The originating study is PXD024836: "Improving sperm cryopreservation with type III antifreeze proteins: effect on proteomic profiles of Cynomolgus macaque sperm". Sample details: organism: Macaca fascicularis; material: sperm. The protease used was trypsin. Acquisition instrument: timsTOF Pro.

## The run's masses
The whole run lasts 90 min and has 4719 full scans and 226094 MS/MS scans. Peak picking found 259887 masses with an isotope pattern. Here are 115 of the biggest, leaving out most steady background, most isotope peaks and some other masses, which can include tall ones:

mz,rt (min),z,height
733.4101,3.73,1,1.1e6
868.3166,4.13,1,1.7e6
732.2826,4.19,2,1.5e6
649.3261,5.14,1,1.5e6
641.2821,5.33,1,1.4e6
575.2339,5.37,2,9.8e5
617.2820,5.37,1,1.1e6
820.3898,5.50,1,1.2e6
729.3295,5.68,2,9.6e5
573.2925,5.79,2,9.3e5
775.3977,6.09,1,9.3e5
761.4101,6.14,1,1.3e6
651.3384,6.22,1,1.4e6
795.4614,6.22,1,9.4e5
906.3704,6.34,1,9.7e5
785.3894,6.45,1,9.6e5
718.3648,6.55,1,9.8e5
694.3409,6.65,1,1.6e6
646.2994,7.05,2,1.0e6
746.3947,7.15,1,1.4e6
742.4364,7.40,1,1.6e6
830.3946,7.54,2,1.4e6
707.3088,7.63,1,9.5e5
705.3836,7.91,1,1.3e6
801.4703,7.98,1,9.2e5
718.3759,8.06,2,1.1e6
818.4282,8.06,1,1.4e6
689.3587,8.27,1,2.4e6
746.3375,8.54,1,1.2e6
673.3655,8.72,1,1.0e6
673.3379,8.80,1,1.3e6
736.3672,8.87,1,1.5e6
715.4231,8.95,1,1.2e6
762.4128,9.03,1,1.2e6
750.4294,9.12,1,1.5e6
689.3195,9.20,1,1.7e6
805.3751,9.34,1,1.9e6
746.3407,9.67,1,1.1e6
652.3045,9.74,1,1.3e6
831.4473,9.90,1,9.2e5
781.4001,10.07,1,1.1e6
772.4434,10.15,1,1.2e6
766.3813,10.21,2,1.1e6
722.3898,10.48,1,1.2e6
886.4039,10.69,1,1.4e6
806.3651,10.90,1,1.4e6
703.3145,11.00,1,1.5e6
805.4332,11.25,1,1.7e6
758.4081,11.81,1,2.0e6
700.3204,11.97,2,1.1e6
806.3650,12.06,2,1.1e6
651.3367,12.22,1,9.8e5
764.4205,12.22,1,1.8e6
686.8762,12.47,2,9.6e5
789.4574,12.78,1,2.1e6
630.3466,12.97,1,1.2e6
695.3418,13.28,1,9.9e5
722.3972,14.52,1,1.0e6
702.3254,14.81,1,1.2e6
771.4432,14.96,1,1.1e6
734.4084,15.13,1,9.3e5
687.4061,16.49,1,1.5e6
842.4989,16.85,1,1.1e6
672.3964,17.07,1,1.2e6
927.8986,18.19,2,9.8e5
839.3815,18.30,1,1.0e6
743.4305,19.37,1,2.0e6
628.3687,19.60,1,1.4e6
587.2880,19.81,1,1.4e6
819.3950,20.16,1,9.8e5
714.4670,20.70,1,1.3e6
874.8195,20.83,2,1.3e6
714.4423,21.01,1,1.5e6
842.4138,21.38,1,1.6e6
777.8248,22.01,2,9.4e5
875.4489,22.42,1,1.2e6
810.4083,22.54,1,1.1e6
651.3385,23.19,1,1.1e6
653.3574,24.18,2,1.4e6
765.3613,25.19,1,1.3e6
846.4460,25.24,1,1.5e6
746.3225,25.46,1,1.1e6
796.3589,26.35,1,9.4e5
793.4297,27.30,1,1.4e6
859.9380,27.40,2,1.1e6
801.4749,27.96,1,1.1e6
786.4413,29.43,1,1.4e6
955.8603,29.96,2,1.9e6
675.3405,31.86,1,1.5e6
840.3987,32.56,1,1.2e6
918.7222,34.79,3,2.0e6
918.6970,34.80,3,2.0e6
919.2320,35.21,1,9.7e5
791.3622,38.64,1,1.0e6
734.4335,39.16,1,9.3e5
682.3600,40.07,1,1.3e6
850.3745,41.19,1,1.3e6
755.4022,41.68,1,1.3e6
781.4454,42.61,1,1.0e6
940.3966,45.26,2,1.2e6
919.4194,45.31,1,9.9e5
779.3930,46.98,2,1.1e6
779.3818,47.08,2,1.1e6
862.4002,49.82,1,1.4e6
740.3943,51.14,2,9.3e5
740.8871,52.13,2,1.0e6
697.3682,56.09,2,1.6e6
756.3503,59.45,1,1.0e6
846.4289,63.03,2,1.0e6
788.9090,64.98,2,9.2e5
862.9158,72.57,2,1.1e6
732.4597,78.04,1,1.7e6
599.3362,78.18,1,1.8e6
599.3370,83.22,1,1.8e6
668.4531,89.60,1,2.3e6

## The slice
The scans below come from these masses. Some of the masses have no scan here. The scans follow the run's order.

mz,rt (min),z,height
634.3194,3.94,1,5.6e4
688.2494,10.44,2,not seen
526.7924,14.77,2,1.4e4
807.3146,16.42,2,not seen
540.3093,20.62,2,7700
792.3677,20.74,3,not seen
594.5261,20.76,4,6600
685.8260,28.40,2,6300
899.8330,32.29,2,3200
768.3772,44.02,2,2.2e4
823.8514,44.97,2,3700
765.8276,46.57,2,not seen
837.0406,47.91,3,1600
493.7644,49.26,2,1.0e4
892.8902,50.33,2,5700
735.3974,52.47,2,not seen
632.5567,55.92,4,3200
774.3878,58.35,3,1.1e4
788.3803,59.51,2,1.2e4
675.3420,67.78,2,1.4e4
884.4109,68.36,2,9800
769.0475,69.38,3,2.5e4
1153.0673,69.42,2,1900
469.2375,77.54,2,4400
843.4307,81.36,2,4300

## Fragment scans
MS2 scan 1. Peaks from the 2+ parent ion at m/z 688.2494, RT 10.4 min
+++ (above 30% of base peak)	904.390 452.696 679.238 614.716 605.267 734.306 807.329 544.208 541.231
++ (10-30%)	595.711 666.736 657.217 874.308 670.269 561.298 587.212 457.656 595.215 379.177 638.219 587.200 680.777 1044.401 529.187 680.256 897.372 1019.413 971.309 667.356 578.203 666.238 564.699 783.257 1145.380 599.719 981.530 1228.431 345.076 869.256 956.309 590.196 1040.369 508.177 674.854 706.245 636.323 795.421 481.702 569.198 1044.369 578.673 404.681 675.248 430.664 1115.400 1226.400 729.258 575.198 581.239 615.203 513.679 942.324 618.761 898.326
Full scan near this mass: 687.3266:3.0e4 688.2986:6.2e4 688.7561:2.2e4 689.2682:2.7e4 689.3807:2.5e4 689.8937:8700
Match: no peptide assigned

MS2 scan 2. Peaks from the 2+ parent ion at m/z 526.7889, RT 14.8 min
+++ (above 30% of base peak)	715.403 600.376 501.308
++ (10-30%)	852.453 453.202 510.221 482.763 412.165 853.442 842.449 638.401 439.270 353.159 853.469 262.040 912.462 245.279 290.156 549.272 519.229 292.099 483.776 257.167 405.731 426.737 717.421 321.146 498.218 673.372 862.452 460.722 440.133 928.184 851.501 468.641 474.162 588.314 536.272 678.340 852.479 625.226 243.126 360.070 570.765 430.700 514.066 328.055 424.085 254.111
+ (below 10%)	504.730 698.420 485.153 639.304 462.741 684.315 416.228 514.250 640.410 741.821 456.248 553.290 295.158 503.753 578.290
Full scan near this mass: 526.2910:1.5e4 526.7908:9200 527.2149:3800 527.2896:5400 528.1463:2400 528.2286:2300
Match: SIHDVIAAAR, fairly confident, 90%
Annotation:
mz,ion
501.308,y5
600.376,y6 +V
715.403,y7 +D
852.479,y8 +H
426.737,y8(2+)
453.202,b4

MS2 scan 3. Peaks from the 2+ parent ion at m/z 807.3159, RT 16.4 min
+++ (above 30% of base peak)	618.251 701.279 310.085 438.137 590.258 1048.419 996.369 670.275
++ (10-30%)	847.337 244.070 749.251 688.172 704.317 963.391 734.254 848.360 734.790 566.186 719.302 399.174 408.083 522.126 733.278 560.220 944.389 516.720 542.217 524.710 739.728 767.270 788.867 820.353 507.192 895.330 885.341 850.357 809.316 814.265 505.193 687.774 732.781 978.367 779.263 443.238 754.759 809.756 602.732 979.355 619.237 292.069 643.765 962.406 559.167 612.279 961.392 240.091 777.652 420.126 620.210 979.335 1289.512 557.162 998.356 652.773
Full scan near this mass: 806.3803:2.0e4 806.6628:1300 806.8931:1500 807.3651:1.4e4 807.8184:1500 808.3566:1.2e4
Match: GEGTC[Carbamidomethyl]ITQNSQQC[Carbamidomethyl]M, fairly confident, 90%
Annotation:
mz,ion
310.085,y2 +C[Carbamidomethyl]M
438.137,y3 +Q
767.270,y6 +NSQ
895.330,y7 +Q
996.369,y8 +T
618.251,b6
719.302,b7 +T
847.337,b8 +Q
961.392,b9 +N
1048.419,b10 +S
749.251,y6-H2O
978.367,y8-H2O
979.355,y8-NH3
701.279,b7-H2O

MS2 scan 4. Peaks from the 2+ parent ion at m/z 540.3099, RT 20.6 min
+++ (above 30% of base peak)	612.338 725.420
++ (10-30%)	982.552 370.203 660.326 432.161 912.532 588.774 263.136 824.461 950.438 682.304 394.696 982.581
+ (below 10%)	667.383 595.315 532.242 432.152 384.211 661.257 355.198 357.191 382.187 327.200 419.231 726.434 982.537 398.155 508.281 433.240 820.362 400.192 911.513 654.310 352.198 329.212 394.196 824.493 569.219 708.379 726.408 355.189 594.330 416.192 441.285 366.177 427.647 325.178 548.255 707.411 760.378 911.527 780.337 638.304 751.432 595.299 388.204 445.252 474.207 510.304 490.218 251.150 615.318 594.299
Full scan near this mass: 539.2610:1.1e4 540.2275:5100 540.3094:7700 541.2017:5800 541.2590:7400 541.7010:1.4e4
Match: PASVLPAATPR, confident, 99%
Annotation:
mz,ion
612.338,y6
725.420,y7 +L
824.493,y8 +V
911.527,y9 +S
982.581,y10 +A
355.198,b4
707.411,b8
594.330,y6-H2O
595.315,y6-NH3
327.200,a4

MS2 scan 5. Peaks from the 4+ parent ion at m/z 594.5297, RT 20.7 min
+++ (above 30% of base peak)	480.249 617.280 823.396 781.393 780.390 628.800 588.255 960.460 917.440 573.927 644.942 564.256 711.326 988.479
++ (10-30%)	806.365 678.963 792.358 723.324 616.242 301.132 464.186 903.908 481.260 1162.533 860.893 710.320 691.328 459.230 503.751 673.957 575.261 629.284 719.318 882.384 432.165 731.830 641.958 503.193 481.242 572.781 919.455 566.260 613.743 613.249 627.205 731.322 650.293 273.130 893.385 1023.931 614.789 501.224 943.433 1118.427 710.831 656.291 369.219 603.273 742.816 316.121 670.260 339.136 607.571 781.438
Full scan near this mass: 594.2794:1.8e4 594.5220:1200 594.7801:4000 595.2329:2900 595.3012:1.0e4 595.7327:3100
Match: no peptide assigned

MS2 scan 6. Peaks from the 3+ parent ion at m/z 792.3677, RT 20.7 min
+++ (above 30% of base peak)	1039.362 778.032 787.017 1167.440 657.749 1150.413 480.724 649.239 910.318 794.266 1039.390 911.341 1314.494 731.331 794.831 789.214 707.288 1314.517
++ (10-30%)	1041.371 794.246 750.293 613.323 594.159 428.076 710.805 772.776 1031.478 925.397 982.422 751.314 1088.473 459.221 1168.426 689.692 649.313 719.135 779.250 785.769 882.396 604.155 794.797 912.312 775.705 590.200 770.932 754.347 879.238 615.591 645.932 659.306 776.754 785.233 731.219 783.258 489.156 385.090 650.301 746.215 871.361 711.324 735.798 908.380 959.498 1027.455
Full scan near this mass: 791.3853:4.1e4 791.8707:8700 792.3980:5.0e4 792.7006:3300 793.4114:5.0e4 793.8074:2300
Match: no confident match

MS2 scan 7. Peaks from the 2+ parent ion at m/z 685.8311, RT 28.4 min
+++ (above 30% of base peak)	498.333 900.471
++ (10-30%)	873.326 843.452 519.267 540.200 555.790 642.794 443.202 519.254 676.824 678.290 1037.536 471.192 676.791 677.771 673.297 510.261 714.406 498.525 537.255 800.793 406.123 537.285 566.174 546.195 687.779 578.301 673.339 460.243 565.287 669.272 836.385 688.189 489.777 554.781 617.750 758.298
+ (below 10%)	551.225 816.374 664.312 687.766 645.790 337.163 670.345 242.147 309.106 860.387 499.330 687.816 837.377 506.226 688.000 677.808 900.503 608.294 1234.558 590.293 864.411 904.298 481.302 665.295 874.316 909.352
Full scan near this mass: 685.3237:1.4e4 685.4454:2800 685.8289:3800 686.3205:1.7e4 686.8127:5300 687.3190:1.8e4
Match: DFAHGETDPLIR, confident, 99%
Annotation:
mz,ion
498.333,y4
714.406,y6 +TD
843.452,y7 +E
900.471,y8 +G
1037.536,y9 +H
519.267,y9(2+)
554.781,y10(2+) +A
471.192,b4
758.298,b7 +GET
873.326,b8 +D
481.302,y4-NH3
510.261,y9-H2O(2+)
443.202,a4
676.824,p-H2O(2+)

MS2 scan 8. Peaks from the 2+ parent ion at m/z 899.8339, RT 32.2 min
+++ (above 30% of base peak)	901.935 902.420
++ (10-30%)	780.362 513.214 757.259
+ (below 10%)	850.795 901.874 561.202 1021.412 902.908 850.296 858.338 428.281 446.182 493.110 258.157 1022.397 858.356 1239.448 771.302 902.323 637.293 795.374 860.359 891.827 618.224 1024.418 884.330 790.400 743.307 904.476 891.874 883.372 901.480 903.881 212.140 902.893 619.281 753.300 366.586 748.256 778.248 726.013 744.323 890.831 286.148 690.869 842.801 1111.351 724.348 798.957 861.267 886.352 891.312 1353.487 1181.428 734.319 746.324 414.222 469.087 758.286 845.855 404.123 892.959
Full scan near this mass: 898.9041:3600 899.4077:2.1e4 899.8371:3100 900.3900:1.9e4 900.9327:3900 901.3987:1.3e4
Match: VWC[Carbamidomethyl]DGC[Carbamidomethyl]YDMVHYGH, confident, 99%
Annotation:
mz,ion
513.214,y4
743.307,y6 +MV
858.356,y7 +D
1021.412,y8 +Y
1181.428,y9 +C[Carbamidomethyl]
1353.487,y11 +DG
757.259,y12(2+) +C[Carbamidomethyl]
850.296,y13(2+) +W
286.148,b2 +VW
446.182,b3 +C[Carbamidomethyl]
561.202,b4 +D
618.224,b5 +G
778.248,b6 +C[Carbamidomethyl]
748.256,y12-H2O(2+)
258.157,a2
890.831,p-H2O(2+)
891.312,p-NH3(2+)
493.110,int. C[Carbamidomethyl]DGC[Carbamidomethyl]
850.795,y13(2+) M+1

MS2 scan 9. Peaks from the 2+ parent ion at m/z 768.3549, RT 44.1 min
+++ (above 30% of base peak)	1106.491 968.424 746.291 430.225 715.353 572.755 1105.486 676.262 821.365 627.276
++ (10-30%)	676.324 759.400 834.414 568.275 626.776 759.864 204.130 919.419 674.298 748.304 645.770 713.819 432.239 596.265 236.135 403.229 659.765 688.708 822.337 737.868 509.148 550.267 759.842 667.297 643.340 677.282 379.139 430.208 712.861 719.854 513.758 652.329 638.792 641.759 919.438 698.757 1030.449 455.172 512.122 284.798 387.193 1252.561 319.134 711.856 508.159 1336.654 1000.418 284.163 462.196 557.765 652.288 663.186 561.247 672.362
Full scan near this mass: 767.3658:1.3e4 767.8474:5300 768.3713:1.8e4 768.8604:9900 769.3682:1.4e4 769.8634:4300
Match: SPVFHFFEDPEGK, confident, 99%
Annotation:
mz,ion
430.225,y4
674.298,y6 +ED
821.365,y7 +F
968.424,y8 +F
1105.486,y9 +H
1252.561,y10 +F
626.776,y10(2+)
676.324,y11(2+) +V
284.163,b3 +SPV
715.353,b6 +FHF
1106.491,b9 +FED
550.267,b5-H2O
759.842,p-NH3(2+)
561.247,int. HFFE
627.276,y10(2+) M+1

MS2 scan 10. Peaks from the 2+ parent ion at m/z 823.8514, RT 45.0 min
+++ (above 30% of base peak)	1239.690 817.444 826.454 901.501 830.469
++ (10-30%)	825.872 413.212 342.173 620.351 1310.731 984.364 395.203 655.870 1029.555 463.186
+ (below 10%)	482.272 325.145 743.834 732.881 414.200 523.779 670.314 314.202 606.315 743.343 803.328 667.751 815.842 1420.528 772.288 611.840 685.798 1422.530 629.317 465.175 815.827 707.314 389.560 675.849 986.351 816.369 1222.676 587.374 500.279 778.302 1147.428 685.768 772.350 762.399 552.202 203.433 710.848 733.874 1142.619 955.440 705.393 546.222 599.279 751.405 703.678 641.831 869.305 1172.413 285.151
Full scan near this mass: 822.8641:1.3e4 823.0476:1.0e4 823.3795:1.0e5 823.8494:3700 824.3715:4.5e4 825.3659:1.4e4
Match: LISWYDNEYGYSH, leaning, 75%
Annotation:
mz,ion
463.186,y4
984.364,y8
1147.428,y9 +Y
1420.528,y11 +SW
314.202,b3 +LIS
500.279,b4 +W
482.272,b4-H2O

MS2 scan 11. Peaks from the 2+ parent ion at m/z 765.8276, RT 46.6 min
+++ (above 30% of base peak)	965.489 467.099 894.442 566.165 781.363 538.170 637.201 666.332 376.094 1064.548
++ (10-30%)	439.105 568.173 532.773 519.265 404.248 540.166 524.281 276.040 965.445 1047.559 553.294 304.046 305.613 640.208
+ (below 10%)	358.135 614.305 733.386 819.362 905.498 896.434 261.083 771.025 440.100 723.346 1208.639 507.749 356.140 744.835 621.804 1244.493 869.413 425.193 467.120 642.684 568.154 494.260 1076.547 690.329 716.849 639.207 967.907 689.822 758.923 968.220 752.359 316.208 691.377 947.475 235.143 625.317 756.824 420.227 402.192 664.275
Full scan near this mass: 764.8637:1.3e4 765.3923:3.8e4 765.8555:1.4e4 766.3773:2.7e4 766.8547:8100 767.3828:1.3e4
Match: C[Pyro-carbamidomethyl]C[Carbamidomethyl]YVALDFDKEK, fairly confident, 90%
Annotation:
mz,ion
404.248,y3 +KEK
519.265,y4 +D
666.332,y5 +F
781.363,y6 +D
894.442,y7 +L
965.489,y8 +A
1064.548,y9 +V
532.773,y9(2+)
614.305,y10(2+) +Y
467.099,b3 +C[Pyro-carbamidomethyl]C[Carbamidomethyl]Y
566.165,b4 +V
637.201,b5 +A
947.475,y8-H2O
276.040,a2
439.105,a3
538.170,a4
756.824,p-H2O(2+)

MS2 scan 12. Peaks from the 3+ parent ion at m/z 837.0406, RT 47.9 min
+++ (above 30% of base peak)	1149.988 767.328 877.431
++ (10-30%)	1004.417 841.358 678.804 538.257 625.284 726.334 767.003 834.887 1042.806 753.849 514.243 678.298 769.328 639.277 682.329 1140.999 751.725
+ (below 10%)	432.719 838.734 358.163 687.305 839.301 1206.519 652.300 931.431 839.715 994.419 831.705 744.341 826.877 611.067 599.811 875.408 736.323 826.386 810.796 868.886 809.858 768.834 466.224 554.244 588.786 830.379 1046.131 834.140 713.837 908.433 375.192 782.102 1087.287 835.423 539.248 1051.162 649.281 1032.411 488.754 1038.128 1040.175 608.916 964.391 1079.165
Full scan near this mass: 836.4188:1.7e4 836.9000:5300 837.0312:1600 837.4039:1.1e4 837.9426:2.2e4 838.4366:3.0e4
Match: PLPSQFGHYFETTYDTSYNNK, fairly confident, 90%
Annotation:
mz,ion
375.192,y3 +NNK
538.257,y4 +Y
625.284,y5 +S
726.334,y6 +T
841.358,y7 +D
1004.417,y8 +Y
1206.519,y10 +TT
1149.988,y19(2+)
432.719,b8(2+)
514.243,b9(2+) +Y
652.300,b11(2+) +FE
834.887,b14(2+) +TTY
358.163,y3-NH3
1140.999,y19-H2O(2+)
744.341,b13-H2O(2+)

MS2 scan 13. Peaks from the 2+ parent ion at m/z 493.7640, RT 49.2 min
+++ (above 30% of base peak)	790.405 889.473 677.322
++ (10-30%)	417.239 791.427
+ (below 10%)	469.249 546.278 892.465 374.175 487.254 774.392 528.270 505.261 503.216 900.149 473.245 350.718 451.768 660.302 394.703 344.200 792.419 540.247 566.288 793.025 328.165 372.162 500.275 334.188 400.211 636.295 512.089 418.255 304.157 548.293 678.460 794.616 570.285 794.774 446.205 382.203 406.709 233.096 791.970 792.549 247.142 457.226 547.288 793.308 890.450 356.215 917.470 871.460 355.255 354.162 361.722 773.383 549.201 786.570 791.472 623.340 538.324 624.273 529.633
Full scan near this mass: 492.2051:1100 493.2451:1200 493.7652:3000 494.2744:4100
Match: PVIMELER, confident, 99%
Annotation:
mz,ion
304.157,y2 +ER
417.239,y3 +L
546.278,y4 +E
677.322,y5 +M
790.405,y6 +I
889.473,y7 +V
570.285,b5
400.211,y3-NH3
528.270,y4-H2O
660.302,y5-NH3
773.383,y6-NH3
871.460,y7-H2O
487.254,int. IMEL

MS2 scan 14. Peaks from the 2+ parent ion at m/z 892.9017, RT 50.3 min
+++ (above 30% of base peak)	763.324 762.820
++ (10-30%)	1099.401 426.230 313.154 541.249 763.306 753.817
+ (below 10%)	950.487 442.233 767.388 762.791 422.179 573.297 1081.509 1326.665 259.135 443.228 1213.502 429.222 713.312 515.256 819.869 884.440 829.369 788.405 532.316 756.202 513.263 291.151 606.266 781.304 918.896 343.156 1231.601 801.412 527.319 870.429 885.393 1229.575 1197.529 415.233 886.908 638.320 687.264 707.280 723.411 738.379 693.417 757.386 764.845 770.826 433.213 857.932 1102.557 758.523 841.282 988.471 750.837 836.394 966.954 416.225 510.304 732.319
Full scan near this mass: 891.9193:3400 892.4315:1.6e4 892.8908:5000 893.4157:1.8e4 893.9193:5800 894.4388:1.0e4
Match: FIPGSALN[Deamidated]GM[Oxidation]VEMMDR, doubtful, 20%; alternatively FIPGSALN[Deamidated]GMVEM[Oxidation]MDR, doubtful, 10%; alternatively FIPGSALN[Deamidated]GMVEMM[Oxidation]DR, doubtful, 5%
Annotation for the first candidate:
mz,ion
1099.401,y9
762.820,y14(2+)
415.233,b4
573.297,b6 +SA
801.412,b8 +LN[Deamidated]
763.306,y6-NH3
753.817,y14-H2O(2+)
426.230,int. PGSAL
763.324,y14(2+) M+1

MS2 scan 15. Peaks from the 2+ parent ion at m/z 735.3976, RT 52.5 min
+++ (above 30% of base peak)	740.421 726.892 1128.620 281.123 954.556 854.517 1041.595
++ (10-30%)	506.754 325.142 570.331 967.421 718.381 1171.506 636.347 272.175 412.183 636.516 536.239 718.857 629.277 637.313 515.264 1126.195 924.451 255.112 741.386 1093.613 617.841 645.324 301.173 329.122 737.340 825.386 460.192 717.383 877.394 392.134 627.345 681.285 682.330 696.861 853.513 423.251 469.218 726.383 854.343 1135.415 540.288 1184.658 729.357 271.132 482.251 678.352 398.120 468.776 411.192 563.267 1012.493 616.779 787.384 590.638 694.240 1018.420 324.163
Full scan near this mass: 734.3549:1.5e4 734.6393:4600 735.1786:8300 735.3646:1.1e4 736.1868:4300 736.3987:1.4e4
Match: QAAASSTIGLFYIK, confident, 99%
Annotation:
mz,ion
423.251,y3 +YIK
570.331,y4 +F
740.421,y6 +GL
853.513,y7 +I
954.556,y8 +T
1041.595,y9 +S
1128.620,y10 +S
787.384,b9
468.776,y8-H2O(2+)
627.345,y12-NH3(2+)
324.163,b4-H2O
325.142,b4-NH3
411.192,b5-H2O
412.183,b5-NH3
726.383,p-H2O(2+)
726.892,p-NH3(2+)

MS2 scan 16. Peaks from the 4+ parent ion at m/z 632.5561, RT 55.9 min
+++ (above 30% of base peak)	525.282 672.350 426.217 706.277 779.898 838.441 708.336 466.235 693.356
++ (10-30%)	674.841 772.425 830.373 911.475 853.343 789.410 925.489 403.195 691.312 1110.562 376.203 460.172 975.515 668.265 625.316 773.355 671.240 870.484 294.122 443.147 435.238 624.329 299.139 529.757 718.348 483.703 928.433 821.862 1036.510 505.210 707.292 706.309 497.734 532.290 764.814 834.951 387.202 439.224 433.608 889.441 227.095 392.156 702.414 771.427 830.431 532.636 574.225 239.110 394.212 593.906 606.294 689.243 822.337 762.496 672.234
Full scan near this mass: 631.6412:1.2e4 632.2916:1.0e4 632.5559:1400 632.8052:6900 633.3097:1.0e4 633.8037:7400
Match: PMFESNFVQVTHQGGPVFVNHR, confident, 99%
Annotation:
mz,ion
426.217,y3 +NHR
525.282,y4 +V
672.350,y5 +F
771.427,y6 +V
925.489,y8 +GP
1110.562,y10 +QG
624.329,y11(2+) +H
674.841,y12(2+) +T
911.475,y16(2+)
505.210,b4
706.277,b6 +SN
853.343,b7 +F
773.355,b13(2+)
830.373,b15(2+) +GG
928.433,b17(2+) +PV
779.898,y14-NH3(2+)
574.225,b5-H2O
689.243,b6-NH3
821.862,b15-NH3(2+)
239.110,int. TH
466.235,int. QVTH

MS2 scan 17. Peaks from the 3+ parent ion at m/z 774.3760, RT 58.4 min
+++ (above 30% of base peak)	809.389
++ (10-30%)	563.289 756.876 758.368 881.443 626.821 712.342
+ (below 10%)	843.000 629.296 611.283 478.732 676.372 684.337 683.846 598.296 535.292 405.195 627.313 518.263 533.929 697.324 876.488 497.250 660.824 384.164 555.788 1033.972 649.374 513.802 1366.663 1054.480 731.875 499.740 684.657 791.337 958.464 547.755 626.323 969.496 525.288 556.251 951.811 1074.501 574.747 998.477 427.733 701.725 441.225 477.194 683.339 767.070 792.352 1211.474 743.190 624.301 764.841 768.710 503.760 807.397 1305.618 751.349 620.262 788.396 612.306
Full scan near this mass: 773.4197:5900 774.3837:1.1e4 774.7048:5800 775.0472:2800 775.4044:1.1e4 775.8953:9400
Match: AALPSHVVTM[Oxidation]LDNFPTNLHPM, fairly confident, 90%
Annotation:
mz,ion
384.164,y3 +HPM
497.250,y4 +L
611.283,y5 +N
712.342,y6 +T
809.389,y7 +P
405.195,y7(2+)
478.732,y8(2+) +F
676.372,b7
876.488,b9 +VT
626.323,b12(2+) +M[Oxidation]LD
683.339,b13(2+) +N
756.876,b14(2+) +F
969.496,b18(2+)
792.352,y7-NH3
764.841,y13-H2O(2+)
768.710,p-NH3(3+)
477.194,int. TM[Oxidation]LD
563.289,int. PTNLH

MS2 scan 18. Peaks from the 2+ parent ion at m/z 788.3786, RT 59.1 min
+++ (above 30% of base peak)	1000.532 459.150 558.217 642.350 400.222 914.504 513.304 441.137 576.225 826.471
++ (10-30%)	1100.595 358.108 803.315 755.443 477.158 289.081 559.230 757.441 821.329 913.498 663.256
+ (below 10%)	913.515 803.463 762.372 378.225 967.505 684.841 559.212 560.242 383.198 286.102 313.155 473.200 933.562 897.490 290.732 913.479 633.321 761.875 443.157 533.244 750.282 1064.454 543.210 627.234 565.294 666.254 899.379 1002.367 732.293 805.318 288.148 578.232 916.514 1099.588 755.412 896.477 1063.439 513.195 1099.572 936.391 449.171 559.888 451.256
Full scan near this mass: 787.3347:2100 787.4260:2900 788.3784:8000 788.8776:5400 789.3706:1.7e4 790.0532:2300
Match: [Acetyl]-MDSTVSSALELPQR, confident, 99%
Annotation:
mz,ion
400.222,y3 +PQR
513.304,y4 +L
642.350,y5 +E
755.443,y6 +L
826.471,y7 +A
913.515,y8 +S
1000.532,y9 +S
1099.588,y10 +V
289.081,b2 +[Acetyl]-MD
477.158,b4 +ST
576.225,b5 +V
663.256,b6 +S
750.282,b7 +S
821.329,b8 +A
1063.439,b10 +LE
383.198,y3-NH3
896.477,y8-NH3
358.108,b3-H2O
459.150,b4-H2O
558.217,b5-H2O
732.293,b7-H2O
803.315,b8-H2O

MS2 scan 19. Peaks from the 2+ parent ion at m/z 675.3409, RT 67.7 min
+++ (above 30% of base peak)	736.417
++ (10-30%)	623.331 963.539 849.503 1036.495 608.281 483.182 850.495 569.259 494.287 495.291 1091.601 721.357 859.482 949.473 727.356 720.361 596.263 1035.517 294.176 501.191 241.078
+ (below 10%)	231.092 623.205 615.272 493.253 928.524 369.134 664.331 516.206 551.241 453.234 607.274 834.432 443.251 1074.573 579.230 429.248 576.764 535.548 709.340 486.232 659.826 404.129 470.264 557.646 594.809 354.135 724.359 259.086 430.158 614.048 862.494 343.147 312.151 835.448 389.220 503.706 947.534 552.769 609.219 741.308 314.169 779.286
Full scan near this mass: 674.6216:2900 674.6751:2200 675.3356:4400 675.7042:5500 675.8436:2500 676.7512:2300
Match: EEQNILESLFK, confident, 99%
Annotation:
mz,ion
294.176,y2 +FK
494.287,y4 +SL
623.331,y5 +E
736.417,y6 +L
849.503,y7 +I
963.539,y8 +N
1091.601,y9 +Q
259.086,b2 +EE
501.191,b4 +QN
727.356,b6 +IL
1074.573,y9-NH3
241.078,b2-H2O
369.134,b3-H2O
483.182,b4-H2O
596.263,b5-H2O
709.340,b6-H2O
231.092,a2

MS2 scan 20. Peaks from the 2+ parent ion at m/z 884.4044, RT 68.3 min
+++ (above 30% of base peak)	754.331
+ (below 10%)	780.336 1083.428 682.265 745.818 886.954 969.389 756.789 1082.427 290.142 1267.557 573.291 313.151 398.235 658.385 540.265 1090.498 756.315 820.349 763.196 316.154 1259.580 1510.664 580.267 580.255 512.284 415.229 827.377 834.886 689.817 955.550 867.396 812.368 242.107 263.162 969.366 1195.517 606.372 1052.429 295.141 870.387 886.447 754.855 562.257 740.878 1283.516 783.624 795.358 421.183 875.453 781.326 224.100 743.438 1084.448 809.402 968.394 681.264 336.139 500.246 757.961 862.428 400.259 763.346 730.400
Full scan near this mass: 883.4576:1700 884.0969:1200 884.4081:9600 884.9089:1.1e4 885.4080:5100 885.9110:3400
Match: FIPGSALNGMVEMMDR, confident, 99%
Annotation:
mz,ion
290.142,y2 +DR
421.183,y3 +M
681.264,y5 +EM
780.336,y6 +V
968.394,y8 +GM
1082.427,y9 +N
1195.517,y10 +L
754.331,y14(2+)
415.229,b4
573.291,b6 +SA
745.818,y14-NH3(2+)
313.151,int. PGSA

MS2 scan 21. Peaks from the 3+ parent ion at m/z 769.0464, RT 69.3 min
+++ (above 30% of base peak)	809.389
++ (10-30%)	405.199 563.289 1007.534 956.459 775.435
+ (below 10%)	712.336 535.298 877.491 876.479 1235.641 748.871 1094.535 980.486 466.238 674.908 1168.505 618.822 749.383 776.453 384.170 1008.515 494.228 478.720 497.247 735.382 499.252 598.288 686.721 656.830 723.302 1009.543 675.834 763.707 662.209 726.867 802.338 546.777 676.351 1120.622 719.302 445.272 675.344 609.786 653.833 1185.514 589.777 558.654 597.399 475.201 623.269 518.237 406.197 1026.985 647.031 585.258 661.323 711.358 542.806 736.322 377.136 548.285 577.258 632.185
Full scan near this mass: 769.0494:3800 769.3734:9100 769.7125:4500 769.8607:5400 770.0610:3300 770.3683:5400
Relative to scan 17, the neutral mass is about 15.99 Da lighter. Shared peaks include scan 17's b9, y3, y4, y6, y7 and y7(2+). Shifted by that mass, divided by the ion's charge: scan 17's b13(2+) to 675.344, b14(2+) to 748.871.
Match: AALPSHVVTMLDNFPTNLHPM, confident, 99%
Annotation:
mz,ion
384.170,y3 +HPM
497.247,y4 +L
712.336,y6 +TN
809.389,y7 +P
405.199,y7(2+)
956.459,y8 +F
1185.514,y10 +DN
775.435,b8
876.479,b9 +T
1007.534,b10 +M
1120.622,b11 +L
1235.641,b12 +D
675.344,b13(2+) +N
748.871,b14(2+) +F
1168.505,y10-NH3
466.238,int. TNLH
563.289,int. PTNLH

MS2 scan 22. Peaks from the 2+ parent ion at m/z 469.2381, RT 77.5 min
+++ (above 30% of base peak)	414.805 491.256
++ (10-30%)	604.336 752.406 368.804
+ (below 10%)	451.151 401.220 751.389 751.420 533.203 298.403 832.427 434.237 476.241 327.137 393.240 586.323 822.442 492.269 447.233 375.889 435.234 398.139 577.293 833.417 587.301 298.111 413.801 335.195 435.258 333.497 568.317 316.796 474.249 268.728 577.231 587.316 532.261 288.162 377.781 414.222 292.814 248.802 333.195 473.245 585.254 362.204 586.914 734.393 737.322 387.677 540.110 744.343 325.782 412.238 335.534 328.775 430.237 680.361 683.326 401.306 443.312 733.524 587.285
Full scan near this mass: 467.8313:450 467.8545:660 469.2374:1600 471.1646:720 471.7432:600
Match: DAFLGTWK, confident, 99%
Annotation:
mz,ion
333.195,y2 +WK
434.237,y3 +T
491.256,y4 +G
604.336,y5 +L
751.420,y6 +F
822.442,y7 +A
473.245,y4-H2O
586.323,y5-H2O
587.316,y5-NH3
734.393,y6-NH3
587.285,b6-H2O

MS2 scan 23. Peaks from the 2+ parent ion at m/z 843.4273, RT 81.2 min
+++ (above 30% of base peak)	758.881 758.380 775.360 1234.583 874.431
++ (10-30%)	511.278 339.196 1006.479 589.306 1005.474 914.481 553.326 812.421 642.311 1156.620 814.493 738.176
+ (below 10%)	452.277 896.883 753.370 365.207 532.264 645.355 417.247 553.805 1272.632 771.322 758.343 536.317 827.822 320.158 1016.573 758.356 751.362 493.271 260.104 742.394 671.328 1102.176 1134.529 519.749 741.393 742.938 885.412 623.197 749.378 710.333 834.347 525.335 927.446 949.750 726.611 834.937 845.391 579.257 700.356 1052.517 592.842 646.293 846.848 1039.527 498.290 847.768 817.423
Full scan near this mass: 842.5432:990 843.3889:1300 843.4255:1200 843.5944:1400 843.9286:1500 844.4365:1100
Match: GLPAITQMVGELWDR, confident, 99%
Annotation:
mz,ion
589.306,y4
775.360,y6 +GE
874.431,y7 +V
1005.474,y8 +M
1234.583,y10 +TQ
758.380,y13(2+) +PAI
339.196,b4
452.277,b5 +I
553.326,b6 +T
812.421,b8 +QM
758.343,y6-NH3
749.378,y13-H2O(2+)
525.335,a6
834.937,p-NH3(2+)
511.278,int. PAITQ
758.881,y13(2+) M+1

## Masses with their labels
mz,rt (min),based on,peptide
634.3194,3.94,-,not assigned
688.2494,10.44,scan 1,not assigned
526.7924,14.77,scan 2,SIHDVIAAAR
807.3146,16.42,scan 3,GEGTC[Carbamidomethyl]ITQNSQQC[Carbamidomethyl]M
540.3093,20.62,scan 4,PASVLPAATPR
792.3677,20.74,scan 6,not assigned
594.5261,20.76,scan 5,not assigned
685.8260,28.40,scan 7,DFAHGETDPLIR
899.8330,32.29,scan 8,VWC[Carbamidomethyl]DGC[Carbamidomethyl]YDMVHYGH
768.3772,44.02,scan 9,SPVFHFFEDPEGK
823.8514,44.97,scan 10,LISWYDNEYGYSH (uncertain)
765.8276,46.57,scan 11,C[Pyro-carbamidomethyl]C[Carbamidomethyl]YVALDFDKEK
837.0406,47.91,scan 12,PLPSQFGHYFETTYDTSYNNK
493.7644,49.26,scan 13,PVIMELER
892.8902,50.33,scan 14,FIPGSALN[Deamidated]GM[Oxidation]VEMMDR (only a guess)
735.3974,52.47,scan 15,QAAASSTIGLFYIK
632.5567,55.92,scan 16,PMFESNFVQVTHQGGPVFVNHR
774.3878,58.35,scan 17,AALPSHVVTM[Oxidation]LDNFPTNLHPM
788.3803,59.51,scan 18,[Acetyl]-MDSTVSSALELPQR
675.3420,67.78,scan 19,EEQNILESLFK
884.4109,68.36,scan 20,FIPGSALNGMVEMMDR
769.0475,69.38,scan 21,AALPSHVVTMLDNFPTNLHPM
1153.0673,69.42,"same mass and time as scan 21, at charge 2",AALPSHVVTMLDNFPTNLHPM
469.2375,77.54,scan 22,DAFLGTWK
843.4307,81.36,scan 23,GLPAITQMVGELWDR